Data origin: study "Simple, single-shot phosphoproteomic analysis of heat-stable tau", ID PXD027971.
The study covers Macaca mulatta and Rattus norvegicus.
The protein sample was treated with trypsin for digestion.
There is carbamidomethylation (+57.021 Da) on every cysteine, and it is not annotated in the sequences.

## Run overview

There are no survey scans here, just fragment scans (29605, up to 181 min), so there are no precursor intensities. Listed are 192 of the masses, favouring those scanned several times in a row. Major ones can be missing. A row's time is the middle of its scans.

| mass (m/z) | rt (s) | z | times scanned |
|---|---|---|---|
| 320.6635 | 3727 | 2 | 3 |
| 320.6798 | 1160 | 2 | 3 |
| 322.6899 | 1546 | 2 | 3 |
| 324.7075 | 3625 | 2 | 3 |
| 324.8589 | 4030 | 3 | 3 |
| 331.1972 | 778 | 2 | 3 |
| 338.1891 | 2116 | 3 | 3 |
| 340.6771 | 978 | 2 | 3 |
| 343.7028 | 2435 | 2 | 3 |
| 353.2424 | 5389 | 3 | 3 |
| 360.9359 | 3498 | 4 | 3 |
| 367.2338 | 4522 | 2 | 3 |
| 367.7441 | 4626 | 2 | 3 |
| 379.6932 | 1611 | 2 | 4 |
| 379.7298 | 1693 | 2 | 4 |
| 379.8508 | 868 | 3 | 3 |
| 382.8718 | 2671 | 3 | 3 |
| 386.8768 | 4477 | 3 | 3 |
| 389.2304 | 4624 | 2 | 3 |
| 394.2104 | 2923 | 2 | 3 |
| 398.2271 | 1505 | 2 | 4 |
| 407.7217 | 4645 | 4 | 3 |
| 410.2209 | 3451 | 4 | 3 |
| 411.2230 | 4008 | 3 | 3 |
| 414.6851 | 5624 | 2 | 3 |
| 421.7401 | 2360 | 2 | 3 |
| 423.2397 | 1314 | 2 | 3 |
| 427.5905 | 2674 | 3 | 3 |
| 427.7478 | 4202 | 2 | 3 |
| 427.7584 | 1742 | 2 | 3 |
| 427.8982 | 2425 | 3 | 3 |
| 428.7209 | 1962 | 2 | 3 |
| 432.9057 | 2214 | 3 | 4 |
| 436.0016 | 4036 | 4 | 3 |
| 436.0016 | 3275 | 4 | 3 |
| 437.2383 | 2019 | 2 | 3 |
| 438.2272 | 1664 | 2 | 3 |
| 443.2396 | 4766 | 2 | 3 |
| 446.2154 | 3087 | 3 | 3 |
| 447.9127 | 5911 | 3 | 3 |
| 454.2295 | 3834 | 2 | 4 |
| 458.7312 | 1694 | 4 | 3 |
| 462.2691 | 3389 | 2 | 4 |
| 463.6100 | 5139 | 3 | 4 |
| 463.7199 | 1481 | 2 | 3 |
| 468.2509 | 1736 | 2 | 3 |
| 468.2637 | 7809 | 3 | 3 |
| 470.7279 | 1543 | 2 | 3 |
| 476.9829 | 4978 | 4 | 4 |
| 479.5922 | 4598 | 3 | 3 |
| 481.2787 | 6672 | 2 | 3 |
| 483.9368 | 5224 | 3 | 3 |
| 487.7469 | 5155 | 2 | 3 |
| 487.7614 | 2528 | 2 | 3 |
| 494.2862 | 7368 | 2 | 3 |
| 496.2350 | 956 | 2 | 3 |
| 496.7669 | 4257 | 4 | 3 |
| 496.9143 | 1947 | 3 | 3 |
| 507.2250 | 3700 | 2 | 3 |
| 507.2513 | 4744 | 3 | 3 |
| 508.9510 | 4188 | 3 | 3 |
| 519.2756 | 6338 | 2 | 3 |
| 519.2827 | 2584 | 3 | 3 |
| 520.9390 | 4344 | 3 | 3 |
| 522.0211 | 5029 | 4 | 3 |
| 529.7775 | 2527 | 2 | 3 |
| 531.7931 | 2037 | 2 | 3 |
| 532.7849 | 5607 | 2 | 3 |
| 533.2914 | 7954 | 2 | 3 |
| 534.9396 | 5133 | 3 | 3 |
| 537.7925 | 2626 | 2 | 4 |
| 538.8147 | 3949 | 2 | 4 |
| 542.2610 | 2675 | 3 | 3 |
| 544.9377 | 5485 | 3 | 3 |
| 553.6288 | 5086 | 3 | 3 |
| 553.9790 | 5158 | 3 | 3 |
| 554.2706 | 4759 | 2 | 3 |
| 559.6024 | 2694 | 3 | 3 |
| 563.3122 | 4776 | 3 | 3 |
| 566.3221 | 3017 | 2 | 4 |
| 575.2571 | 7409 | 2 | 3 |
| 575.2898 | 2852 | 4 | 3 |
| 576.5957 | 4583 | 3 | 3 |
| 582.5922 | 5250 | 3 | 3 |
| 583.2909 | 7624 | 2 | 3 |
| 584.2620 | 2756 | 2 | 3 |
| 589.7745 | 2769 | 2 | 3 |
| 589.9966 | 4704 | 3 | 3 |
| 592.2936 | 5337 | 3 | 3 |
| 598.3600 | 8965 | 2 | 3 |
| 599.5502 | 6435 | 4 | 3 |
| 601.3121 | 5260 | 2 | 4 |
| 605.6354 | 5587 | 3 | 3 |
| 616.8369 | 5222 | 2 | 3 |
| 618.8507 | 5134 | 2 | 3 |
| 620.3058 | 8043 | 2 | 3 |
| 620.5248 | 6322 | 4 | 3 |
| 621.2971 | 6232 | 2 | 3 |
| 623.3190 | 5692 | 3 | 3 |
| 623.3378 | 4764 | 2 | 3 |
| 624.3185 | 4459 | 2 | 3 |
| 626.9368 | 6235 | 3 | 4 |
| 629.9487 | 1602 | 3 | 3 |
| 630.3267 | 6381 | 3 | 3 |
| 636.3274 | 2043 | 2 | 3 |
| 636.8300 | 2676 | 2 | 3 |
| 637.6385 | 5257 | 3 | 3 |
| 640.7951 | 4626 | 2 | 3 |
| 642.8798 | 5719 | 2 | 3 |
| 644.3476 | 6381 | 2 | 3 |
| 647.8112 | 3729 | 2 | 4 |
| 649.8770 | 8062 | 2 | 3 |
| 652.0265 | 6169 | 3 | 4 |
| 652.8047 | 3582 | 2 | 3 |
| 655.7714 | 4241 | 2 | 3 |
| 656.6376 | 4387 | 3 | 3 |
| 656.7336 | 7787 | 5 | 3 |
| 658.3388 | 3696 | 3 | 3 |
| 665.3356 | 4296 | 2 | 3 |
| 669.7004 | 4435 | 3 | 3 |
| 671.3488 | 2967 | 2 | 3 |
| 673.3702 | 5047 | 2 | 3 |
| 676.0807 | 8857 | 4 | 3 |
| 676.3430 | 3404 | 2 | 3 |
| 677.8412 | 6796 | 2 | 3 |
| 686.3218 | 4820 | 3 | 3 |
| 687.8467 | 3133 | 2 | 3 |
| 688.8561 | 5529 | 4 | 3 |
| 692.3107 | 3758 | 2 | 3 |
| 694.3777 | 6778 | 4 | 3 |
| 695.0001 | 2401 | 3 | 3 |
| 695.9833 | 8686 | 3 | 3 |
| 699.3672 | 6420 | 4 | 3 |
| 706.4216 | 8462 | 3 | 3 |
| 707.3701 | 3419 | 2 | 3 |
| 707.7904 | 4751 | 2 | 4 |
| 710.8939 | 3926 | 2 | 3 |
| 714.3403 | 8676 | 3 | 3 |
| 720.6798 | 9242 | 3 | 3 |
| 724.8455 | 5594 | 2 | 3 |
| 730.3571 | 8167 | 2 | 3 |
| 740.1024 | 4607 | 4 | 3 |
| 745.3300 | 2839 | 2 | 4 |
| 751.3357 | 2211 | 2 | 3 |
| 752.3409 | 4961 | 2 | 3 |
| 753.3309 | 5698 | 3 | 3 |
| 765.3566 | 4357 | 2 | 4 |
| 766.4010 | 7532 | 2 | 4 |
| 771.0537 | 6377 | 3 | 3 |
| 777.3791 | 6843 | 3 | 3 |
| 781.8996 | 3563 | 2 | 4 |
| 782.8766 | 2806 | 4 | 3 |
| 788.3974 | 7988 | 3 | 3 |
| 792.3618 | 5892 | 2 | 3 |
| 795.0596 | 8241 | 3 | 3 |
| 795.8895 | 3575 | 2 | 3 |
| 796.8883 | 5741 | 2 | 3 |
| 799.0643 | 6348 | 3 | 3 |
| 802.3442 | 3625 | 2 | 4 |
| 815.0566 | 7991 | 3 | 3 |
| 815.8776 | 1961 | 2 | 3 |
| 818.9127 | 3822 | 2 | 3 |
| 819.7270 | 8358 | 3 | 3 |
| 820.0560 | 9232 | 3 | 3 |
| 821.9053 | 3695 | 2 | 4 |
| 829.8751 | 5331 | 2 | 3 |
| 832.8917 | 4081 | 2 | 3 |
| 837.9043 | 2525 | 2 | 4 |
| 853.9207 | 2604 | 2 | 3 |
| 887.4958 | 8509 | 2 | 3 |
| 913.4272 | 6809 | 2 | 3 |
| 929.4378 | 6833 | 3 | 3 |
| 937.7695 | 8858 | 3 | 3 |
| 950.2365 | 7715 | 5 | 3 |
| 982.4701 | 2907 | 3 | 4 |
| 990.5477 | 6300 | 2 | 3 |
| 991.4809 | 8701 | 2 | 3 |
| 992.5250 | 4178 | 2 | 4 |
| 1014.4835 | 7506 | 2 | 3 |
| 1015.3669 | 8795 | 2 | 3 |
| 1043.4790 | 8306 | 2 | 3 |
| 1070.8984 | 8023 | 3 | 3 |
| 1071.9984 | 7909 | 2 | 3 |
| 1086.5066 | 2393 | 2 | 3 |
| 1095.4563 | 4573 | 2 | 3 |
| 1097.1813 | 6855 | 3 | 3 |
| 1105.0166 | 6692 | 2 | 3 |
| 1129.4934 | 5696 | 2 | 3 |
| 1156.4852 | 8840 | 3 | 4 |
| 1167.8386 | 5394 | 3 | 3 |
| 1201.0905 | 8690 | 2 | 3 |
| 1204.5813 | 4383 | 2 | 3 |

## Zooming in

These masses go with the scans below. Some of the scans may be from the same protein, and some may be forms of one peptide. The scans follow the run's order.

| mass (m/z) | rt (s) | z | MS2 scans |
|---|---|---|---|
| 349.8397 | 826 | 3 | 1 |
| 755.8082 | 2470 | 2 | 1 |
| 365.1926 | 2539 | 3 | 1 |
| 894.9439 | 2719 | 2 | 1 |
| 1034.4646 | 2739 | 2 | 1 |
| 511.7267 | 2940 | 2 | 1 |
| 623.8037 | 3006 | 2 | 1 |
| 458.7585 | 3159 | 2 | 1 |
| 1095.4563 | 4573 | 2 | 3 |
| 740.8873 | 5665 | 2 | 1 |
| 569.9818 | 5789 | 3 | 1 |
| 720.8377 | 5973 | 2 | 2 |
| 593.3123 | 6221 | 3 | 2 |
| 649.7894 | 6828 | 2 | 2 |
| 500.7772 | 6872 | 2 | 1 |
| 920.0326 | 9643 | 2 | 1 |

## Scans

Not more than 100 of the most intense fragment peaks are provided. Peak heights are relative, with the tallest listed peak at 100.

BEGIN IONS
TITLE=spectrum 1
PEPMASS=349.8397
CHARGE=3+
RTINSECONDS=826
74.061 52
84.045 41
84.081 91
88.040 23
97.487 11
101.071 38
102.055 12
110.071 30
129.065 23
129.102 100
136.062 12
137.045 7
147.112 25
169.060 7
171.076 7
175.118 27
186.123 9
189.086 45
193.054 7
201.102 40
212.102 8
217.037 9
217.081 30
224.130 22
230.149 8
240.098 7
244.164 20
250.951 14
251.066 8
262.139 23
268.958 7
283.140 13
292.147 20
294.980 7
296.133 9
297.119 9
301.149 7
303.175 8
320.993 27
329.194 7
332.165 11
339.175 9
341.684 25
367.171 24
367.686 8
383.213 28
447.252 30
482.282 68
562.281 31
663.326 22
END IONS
Potential peptides:
1. QGAGATN[+0.9840]GKDK: 99%
Matched peaks:
- y1, 147.112
- y1 2+, 74.061
- y2, 262.139
- y4, 447.252
- y4 2+, 224.130
- y5, 562.281
- y6, 663.326
- y6 2+, 332.165
- y7 2+, 367.686
- y1-H2O, 129.102
- b2-NH3, 169.060
- b3-NH3, 240.098
- b4-H2O, 296.133
- b4-NH3, 297.119
- b5-H2O, 367.171
- a1, 101.071
- int N[+0.9840]GK, 301.149
- imm. Q-NH3, 84.045
- imm. K-NH3, 84.081
- imm. D, 88.040

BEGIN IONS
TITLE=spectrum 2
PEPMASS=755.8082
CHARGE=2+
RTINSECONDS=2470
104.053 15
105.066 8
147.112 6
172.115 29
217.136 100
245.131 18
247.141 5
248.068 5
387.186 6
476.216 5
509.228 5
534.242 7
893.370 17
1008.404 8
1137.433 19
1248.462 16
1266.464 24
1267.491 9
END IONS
Potential peptides:
1. MIEEDTEEEEEK: 99%
Matched peaks:
- y1, 147.112
- y4, 534.242
- y7, 893.370
- y8, 1008.404
- y9, 1137.433
- y10, 1266.464
- b2, 245.131
- y3-H2O, 387.186
- y10-H2O, 1248.462
- a2, 217.136
- imm. M, 104.053

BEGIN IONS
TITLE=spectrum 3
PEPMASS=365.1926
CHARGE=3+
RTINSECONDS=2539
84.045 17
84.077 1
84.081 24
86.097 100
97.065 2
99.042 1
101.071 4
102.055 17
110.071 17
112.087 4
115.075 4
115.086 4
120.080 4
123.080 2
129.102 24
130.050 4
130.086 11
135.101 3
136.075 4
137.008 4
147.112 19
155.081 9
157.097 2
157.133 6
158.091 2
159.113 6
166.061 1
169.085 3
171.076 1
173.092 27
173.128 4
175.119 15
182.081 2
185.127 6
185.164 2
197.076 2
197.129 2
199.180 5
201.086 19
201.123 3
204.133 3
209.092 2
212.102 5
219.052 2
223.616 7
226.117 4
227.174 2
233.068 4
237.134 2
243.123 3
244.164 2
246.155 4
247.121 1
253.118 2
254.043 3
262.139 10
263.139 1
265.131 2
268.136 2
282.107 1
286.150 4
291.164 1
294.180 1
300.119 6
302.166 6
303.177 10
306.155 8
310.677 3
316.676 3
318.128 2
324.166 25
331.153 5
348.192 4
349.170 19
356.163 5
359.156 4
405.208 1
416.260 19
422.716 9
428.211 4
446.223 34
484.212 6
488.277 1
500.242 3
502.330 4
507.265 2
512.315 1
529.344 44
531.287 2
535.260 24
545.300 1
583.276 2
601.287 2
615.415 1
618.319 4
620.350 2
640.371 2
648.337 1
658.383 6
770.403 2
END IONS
Potential peptides:
1. SVHPNLPSDK: 99%
Matched peaks:
- y1, 147.112
- y2, 262.139
- y3, 349.170
- y4, 446.223
- y4 2+, 223.616
- y7, 770.403
- b3, 324.166
- b5, 535.260
- b5 2+, 268.136
- b6, 648.337
- y1-H2O, 129.102
- y1-NH3, 130.086
- y4-H2O, 428.211
- b3-H2O, 306.155
- a2, 159.113
- a5, 507.265
- a6, 620.350
- int PSD-H2O, 282.107
- int PSD, 300.119
- imm. K-NH3, 84.081
- imm. L/I, 86.097
- imm. H, 110.071

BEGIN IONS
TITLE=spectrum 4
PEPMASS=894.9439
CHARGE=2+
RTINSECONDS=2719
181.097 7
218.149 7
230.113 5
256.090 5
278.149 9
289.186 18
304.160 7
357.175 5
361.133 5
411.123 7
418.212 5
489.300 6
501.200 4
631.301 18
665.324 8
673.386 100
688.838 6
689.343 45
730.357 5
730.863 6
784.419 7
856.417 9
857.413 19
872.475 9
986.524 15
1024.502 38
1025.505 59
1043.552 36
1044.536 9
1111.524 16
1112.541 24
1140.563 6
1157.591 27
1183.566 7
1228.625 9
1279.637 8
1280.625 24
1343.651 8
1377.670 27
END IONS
Potential peptides:
1. LSSSADANGNAQPSSLAAK: 99%
Matched peaks:
- y2, 218.149
- y3, 289.186
- y5, 489.300
- y7, 673.386
- y9, 872.475
- y10, 986.524
- y11, 1043.552
- y12, 1157.591
- y13, 1228.625
- y14, 1343.651
- y8-NH3, 784.419
- y12-NH3, 1140.563
- b4-H2O, 357.175
- int SSAD, 361.133

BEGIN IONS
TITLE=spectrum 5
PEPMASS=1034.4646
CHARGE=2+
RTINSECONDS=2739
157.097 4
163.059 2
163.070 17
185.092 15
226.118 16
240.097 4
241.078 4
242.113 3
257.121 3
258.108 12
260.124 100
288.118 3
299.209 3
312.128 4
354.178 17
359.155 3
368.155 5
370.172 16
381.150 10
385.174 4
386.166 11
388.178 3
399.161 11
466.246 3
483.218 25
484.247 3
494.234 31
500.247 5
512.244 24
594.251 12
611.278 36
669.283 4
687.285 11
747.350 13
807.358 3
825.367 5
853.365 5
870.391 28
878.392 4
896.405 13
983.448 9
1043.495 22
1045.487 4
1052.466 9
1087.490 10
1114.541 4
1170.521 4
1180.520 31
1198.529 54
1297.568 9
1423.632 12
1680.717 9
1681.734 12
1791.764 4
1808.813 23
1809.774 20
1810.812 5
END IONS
Potential peptides:
1. SSHSLPSEASSQPQQEQPSG: 99%
Matched peaks:
- y2, 163.070
- y3, 260.124
- y4, 388.178
- y8, 870.391
- b3, 312.128
- b4, 399.161
- b5, 512.244
- b8, 825.367
- b9, 896.405
- b10, 983.448
- b12, 1198.529
- b14, 1423.632
- b16, 1680.717
- b17, 1808.813
- y3-H2O, 242.113
- y4-H2O, 370.172
- y8-NH3, 853.365
- b4-H2O, 381.150
- b5-H2O, 494.234
- b8-H2O, 807.358
- b9-H2O, 878.392
- b10-H2O 2+, 483.218
- b11-H2O, 1052.466
- b12-H2O, 1180.520
- b17-NH3, 1791.764
- a5, 484.247
- int PS-CO, 157.097
- int PS, 185.092
- int QP, 226.118
- int QQ, 257.121
- int SEA, 288.118
- int QPQ, 354.178
- int QQE-H2O, 368.155
- int QQE, 386.166
- int PQQEQ, 611.278
- b16 13C, 1681.734
Probable second peptide in the scan: AGETPSEEKKGEGDAATEQAAPQAPASSEEK (3+, m/z 1034.14): b3 258.108, b4 359.155, y7 747.350, y10 1043.495

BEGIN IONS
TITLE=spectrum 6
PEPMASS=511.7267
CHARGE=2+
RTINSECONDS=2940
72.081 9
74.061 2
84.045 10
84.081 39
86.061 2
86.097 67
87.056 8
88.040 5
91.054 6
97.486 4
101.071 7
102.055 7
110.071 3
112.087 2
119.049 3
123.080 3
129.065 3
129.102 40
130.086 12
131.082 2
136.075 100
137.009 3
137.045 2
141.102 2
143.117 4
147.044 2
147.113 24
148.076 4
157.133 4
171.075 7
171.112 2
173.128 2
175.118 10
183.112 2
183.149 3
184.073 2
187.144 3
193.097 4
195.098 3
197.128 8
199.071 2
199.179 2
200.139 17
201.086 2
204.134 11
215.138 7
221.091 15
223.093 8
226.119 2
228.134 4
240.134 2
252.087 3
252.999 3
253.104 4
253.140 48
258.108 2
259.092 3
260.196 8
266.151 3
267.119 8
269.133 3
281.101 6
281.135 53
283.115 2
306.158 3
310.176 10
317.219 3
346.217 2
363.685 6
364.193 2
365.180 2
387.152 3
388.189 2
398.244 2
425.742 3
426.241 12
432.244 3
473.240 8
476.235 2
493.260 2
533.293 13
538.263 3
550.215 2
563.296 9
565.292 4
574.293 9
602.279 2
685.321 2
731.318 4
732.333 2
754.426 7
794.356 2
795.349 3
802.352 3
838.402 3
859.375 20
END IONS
Potential peptides:
1. YGAEEYYK: 99%
Matched peaks:
- y1, 147.113
- y2, 310.176
- y3, 473.240
- y4, 602.279
- y5, 731.318
- y6, 802.352
- y7, 859.375
- b2, 221.091
- b5, 550.215
- y1-H2O, 129.102
- y1-NH3, 130.086
- a2, 193.097
- int GAE, 258.108
- int GAEE, 387.152
- imm. E-H2O, 84.045
- imm. K-NH3, 84.081
- imm. E, 102.055
- imm. Y, 136.075

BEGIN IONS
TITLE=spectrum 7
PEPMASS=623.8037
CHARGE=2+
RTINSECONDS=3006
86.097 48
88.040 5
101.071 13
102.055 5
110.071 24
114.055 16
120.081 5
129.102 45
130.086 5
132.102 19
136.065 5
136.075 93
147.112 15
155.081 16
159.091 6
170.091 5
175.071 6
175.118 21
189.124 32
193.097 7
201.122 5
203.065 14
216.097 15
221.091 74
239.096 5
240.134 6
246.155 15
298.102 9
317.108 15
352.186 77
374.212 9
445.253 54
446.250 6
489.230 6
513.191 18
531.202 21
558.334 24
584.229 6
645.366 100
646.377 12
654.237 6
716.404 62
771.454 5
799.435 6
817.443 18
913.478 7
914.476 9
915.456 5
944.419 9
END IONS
Potential peptides:
1. TQGDEAQTLQR: 90%
Matched peaks:
- y1, 175.118
- y5, 645.366
- y6, 716.404
- b5, 531.202
- b9, 944.419
- b5-H2O, 513.191
- b6-H2O, 584.229
- imm. L/I, 86.097
- imm. D, 88.040
- imm. Q, 101.071
- imm. E, 102.055

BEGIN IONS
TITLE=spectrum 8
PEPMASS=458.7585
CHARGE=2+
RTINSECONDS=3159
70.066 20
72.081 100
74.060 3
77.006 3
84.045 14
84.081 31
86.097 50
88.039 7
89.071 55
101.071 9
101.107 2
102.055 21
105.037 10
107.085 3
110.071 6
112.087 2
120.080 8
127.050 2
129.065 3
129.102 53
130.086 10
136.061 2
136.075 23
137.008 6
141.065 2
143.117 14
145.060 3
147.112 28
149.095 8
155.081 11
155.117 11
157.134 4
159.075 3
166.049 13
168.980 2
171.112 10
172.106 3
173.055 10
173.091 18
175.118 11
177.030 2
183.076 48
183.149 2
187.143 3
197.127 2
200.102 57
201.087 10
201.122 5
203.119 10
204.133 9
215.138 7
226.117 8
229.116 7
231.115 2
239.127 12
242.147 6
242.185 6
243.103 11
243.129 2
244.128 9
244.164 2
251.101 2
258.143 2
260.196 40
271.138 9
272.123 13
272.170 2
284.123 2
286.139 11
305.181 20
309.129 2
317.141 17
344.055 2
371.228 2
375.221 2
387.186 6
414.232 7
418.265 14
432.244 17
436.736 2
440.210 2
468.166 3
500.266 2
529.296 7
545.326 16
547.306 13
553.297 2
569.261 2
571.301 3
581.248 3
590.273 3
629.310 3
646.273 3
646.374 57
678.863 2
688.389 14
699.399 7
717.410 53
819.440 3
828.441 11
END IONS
Potential peptides:
1. AQATLGDLK: 99%
Matched peaks:
- y1, 147.112
- y2, 260.196
- y3, 375.221
- y4, 432.244
- y5, 545.326
- y6, 646.374
- y7, 717.410
- b2, 200.102
- b3, 271.138
- y1-H2O, 129.102
- y1-NH3, 130.086
- y2-H2O, 242.185
- y4-H2O, 414.232
- y7-H2O, 699.399
- y8-NH3, 828.441
- b2-NH3, 183.076
- a2, 172.106
- int LGD, 286.139
- int TLGD, 387.186
- imm. T, 74.060
- imm. Q-NH3, 84.045
- imm. K-NH3, 84.081
- imm. L/I, 86.097
- imm. D, 88.039
- imm. Q, 101.071
- imm. K, 101.107

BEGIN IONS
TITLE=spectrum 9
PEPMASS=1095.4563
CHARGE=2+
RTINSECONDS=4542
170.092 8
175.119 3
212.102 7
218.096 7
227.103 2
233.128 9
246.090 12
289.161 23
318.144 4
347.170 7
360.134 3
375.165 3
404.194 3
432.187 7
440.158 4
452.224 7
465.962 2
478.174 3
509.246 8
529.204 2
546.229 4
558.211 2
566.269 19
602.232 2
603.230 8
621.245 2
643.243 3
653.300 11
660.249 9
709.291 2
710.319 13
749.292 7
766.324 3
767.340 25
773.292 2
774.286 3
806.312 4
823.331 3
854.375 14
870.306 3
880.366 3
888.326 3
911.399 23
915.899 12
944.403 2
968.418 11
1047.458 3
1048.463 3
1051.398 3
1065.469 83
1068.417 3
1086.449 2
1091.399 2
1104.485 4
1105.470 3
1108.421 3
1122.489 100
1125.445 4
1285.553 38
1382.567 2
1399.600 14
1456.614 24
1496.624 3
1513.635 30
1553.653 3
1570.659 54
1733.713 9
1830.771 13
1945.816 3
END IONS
Potential peptides:
1. NMGGPYGGGNYGPGGSGGSGGYGGR: 99%
Matched peaks:
- y1, 175.119
- y3, 289.161
- y4, 452.224
- y5, 509.246
- y6, 566.269
- y7, 653.300
- y8, 710.319
- y9, 767.340
- y10, 854.375
- y11, 911.399
- y12, 968.418
- y13, 1065.469
- y14, 1122.489
- y15, 1285.553
- y16, 1399.600
- y17, 1456.614
- y18, 1513.635
- y19, 1570.659
- y20, 1733.713
- y21, 1830.771
- y21 2+, 915.899
- y22 2+, 944.403
- b2, 246.090
- b4, 360.134
- b11, 1068.417
- b12, 1125.445
- y13-H2O, 1047.458
- y14-H2O, 1104.485
- y14-NH3, 1105.470
- y16-NH3, 1382.567
- y18-NH3, 1496.624
- y19-NH3, 1553.653
- b5-NH3, 440.158
- b6-H2O, 602.232
- b6-NH3, 603.230
- b7-NH3, 660.249
- b9-H2O, 773.292
- b9-NH3, 774.286
- b10-NH3, 888.326
- b11-NH3, 1051.398
- b12-NH3, 1108.421
- a2, 218.096
- parent-H2O 2+, 1086.449
- int GGP, 212.102
- int GPY, 318.144
- int GGPY, 375.165
- int NYGP, 432.187
- int PYGGGN, 546.229
- y13-H2O 13C, 1048.463

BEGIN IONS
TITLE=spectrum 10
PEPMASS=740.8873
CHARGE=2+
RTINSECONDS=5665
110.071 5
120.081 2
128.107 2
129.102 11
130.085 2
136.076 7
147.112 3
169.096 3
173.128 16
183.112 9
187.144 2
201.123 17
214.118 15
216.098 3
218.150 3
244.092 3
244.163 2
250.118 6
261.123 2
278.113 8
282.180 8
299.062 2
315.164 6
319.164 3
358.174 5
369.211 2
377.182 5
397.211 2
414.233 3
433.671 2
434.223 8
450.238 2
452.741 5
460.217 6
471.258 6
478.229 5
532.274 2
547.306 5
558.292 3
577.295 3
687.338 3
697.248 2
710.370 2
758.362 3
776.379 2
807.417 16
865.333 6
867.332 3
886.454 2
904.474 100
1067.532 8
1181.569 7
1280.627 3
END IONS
Potential peptides:
1. VTVNYPPYISEAK: 99%
Matched peaks:
- y1, 147.112
- y2, 218.150
- y4, 434.223
- y5, 547.306
- y6, 710.370
- y7, 807.417
- y8, 904.474
- y8 2+, 452.741
- y9, 1067.532
- y10, 1181.569
- b2, 201.123
- b4, 414.233
- b5, 577.295
- y1-H2O, 129.102
- y1-NH3, 130.085
- b2-H2O, 183.112
- b3-H2O, 282.180
- b4-NH3, 397.211
- a2, 173.128
- int VN, 214.118
- int NY-CO, 250.118
- int YP, 261.123
- int NY, 278.113
- int TVN, 315.164
- int YPP, 358.174
- int VNY, 377.182
- int PPYI, 471.258
- int TVNY, 478.229
- int PPYIS, 558.292
- imm. Y, 136.076

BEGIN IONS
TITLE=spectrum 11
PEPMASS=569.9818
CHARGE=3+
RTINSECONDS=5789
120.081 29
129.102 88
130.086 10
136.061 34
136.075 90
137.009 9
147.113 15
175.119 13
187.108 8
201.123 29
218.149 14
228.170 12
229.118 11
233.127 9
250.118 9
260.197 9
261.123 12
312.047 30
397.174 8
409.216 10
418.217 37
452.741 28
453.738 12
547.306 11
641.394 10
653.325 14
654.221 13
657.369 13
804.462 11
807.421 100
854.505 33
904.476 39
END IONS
Compared with scan 10, this peptide measures about 227.16 Da heavier. The peaks in common include scan 10's y1, y2, y5, y7, y8 and y8 2+. Moved by the same mass: scan 10's b4 to 641.394 (b6 here), b5 to 804.462 (b7 here).
Potential peptides:
1. VKVTVNYPPYISEAK: 99%
Matched peaks:
- y1, 147.113
- y2, 218.149
- y5, 547.306
- y7, 807.421
- y8, 904.476
- y8 2+, 452.741
- b2, 228.170
- b6, 641.394
- b7, 804.462
- y1-H2O, 129.102
- y1-NH3, 130.086
- y2-NH3, 201.123
- int YP-CO, 233.127
- int YP, 261.123
- imm. Y, 136.075

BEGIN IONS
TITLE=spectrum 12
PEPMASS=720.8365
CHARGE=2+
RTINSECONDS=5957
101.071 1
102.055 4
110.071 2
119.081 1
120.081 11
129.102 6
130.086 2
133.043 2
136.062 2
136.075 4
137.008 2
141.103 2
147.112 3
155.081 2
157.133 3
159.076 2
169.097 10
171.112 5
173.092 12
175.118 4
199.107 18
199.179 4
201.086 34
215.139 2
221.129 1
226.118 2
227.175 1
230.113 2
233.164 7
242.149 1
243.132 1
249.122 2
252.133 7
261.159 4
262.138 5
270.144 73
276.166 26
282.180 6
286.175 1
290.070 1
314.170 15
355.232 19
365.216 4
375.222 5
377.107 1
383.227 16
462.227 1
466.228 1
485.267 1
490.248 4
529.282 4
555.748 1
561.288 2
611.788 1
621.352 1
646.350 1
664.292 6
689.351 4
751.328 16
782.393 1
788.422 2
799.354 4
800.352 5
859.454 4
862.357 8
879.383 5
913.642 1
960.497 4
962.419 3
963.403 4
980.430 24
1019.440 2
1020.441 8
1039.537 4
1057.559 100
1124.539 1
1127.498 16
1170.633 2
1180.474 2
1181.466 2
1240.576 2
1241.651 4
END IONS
Potential peptides: not identified
Some peaks fit a peptide that may have been co-isolated: TPAIPTAVNLADTR (2+, m/z 720.40): y1 175.118, b2 199.107, b3 270.144, y2 276.166, b4 383.227, y4 462.227, y7 788.422, y10 1057.559

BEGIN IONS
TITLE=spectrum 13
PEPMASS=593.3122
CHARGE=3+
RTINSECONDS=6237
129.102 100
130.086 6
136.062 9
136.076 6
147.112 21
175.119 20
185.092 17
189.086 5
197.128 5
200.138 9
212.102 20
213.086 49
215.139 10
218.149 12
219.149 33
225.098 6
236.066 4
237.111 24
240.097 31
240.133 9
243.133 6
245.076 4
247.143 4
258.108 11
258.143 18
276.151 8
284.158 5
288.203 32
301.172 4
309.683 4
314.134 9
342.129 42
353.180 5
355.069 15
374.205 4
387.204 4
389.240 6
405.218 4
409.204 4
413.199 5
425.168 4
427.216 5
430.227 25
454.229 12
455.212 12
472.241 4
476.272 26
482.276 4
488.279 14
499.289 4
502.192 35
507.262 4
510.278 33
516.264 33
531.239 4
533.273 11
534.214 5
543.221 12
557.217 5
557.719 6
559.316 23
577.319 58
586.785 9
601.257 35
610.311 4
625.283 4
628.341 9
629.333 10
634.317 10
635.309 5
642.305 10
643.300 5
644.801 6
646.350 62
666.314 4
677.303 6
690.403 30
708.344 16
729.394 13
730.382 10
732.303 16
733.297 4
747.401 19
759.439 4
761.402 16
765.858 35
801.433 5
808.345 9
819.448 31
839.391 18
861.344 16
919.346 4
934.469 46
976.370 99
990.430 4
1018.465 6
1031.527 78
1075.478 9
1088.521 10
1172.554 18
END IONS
Potential peptides:
1. FKEQLTPDEITSLEK: 99%
Matched peaks:
- y1, 147.112
- y2, 276.151
- y3, 389.240
- y4, 476.272
- y5, 577.319
- y6, 690.403
- y7, 819.448
- y8, 934.469
- y9, 1031.527
- y9 2+, 516.264
- b3, 405.218
- b4, 533.273
- b5, 646.350
- b6, 747.401
- b6 2+, 374.205
- b9, 1088.521
- y1-H2O, 129.102
- y1-NH3, 130.086
- y2-H2O, 258.143
- y5-H2O, 559.316
- y7-H2O, 801.433
- y9-H2O 2+, 507.262
- b3-H2O, 387.204
- b5-H2O, 628.341
- b5-NH3, 629.333
- b6-H2O, 729.394
- b6-NH3, 730.382
- int TPD, 314.134
- int PDE, 342.129
- int LTPD, 427.216
- int PDEI, 455.212
- int EQLT, 472.241
- int KEQL, 499.289

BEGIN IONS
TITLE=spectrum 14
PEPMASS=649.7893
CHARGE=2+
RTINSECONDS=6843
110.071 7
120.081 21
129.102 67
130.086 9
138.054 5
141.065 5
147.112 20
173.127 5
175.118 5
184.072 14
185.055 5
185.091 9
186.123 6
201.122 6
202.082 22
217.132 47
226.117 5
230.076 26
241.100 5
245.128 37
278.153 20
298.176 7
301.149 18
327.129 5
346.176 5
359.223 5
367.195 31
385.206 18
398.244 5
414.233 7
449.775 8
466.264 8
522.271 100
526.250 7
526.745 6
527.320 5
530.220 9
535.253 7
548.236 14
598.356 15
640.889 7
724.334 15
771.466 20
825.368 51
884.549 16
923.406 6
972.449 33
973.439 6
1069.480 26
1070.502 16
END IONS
Potential peptides:
1. NDPFTSDPFMK: 99%
Matched peaks:
- y1, 147.112
- y2, 278.153
- y4, 522.271
- y6, 724.334
- y7, 825.368
- y8, 972.449
- y9 2+, 535.253
- b2, 230.076
- b3, 327.129
- y1-H2O, 129.102
- y1-NH3, 130.086
- y9-H2O 2+, 526.250
- y9-NH3 2+, 526.745
- a2, 202.082
- int PF-CO, 217.132
- int PF, 245.128
- int PFT, 346.176
- int PFTSD, 548.236
- imm. F, 120.081
Probable second peptide in the scan: GKDLIGVQNLLK (2+, m/z 649.39): b2 186.123, b3 301.149, b4 414.233, b5 527.320, y7 771.466, y8 884.549

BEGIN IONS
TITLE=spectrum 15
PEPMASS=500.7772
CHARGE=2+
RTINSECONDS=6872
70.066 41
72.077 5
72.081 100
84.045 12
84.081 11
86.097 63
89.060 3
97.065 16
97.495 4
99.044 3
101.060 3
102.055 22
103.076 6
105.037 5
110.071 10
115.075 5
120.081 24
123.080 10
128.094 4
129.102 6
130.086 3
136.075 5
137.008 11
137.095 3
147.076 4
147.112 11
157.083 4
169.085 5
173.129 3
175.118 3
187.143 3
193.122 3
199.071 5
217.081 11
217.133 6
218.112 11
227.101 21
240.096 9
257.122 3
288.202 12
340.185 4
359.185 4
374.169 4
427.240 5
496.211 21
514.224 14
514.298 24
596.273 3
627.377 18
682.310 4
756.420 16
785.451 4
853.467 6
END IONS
Potential peptides:
1. FPELPEIR: 99%
Matched peaks:
- y1, 175.118
- y2, 288.202
- y4, 514.298
- y5, 627.377
- y6, 756.420
- y7, 853.467
- y7 2+, 427.240
- b3, 374.169
- a2, 217.133
- int PEL, 340.185
- imm. P, 70.066
- imm. E-H2O, 84.045
- imm. L/I, 86.097
- imm. E, 102.055
- imm. F, 120.081

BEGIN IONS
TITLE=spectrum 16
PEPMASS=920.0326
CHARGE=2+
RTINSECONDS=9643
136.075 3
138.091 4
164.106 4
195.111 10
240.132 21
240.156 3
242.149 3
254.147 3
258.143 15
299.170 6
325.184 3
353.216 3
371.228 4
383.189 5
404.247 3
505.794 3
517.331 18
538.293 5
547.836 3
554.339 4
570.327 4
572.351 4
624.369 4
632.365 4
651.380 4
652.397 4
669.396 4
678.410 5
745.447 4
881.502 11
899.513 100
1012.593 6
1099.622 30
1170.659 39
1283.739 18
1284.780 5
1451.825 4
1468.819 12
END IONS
Potential peptides:
1. ASVLGQLASLPGLDLGSLK: 99%
Matched peaks:
- y4, 404.247
- y5, 517.331
- y6, 632.365
- y7, 745.447
- y9, 899.513
- y10, 1012.593
- y11, 1099.622
- y12, 1170.659
- y13, 1283.739
- y15, 1468.819
- b3, 258.143
- b4, 371.228
- b7, 669.396
- y9-H2O, 881.502
- y15-NH3, 1451.825
- b3-H2O, 240.132
- b4-H2O, 353.216
- b6-H2O, 538.293
- b7-H2O, 651.380
- int QL, 242.149
- int LGQ, 299.170
- int PGLD, 383.189

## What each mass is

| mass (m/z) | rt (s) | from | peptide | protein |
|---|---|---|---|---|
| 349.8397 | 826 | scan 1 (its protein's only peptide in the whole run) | QGAGATN[+0.9840]GKDK | PCP4 (rests on one peptide) |
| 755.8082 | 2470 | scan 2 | MIEEDTEEEEEK | CPLX3 |
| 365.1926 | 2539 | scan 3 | SVHPNLPSDK | Sorbin and SH3 domain containing 1 (G7N2L9) |
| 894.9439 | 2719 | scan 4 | LSSSADANGNAQPSSLAAK | Sorbin and SH3 domain containing 1 (G7N2L9) |
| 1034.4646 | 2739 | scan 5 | SSHSLPSEASSQPQQEQPSG | SYNJ1 |
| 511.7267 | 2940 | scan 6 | YGAEEYYK | TFAM |
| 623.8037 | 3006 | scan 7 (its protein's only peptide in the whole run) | TQGDEAQTLQR | Alpk3 (rests on one peptide) |
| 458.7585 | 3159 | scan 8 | AQATLGDLK | CPLX3 |
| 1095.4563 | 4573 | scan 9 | NMGGPYGGGNYGPGGSGGSGGYGGR | Hnrnpa2b1 |
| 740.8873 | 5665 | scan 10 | VTVNYPPYISEAK | NTM |
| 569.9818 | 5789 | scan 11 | VKVTVNYPPYISEAK | NTM |
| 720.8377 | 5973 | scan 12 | unknown | - |
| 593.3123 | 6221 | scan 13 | FKEQLTPDEITSLEK | TFAM |
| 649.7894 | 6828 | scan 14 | NDPFTSDPFMK | EPS15L1 |
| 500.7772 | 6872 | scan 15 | FPELPEIR | Sorbin and SH3 domain containing 1 (G7N2L9) |
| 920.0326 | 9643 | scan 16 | ASVLGQLASLPGLDLGSLK | CPLX3 |

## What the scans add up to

- Scans 2, 8 and 16: 3 peptides of Complexin-3 (CPLX3, G7MY72). These scans cover residues 108-138 and 141-149 of its 158 residues.
- Scans 3, 4 and 15: 3 peptides of Sorbin and SH3 domain containing 1 (EGK_19921, G7N2L9). These scans cover residues 114-132, 136-145 and 421-428 of its 1292 residues.
- Scans 6 and 13: 2 peptides of Transcription factor A, mitochondrial (TFAM, F7FXP0). These scans cover residues 117-131 and 241-248 of its 248 residues.
- Scans 10 and 11: 2 peptides of Neurotrimin (NTM, H9FV42). These scans cover residues 215-229 of its 355 residues.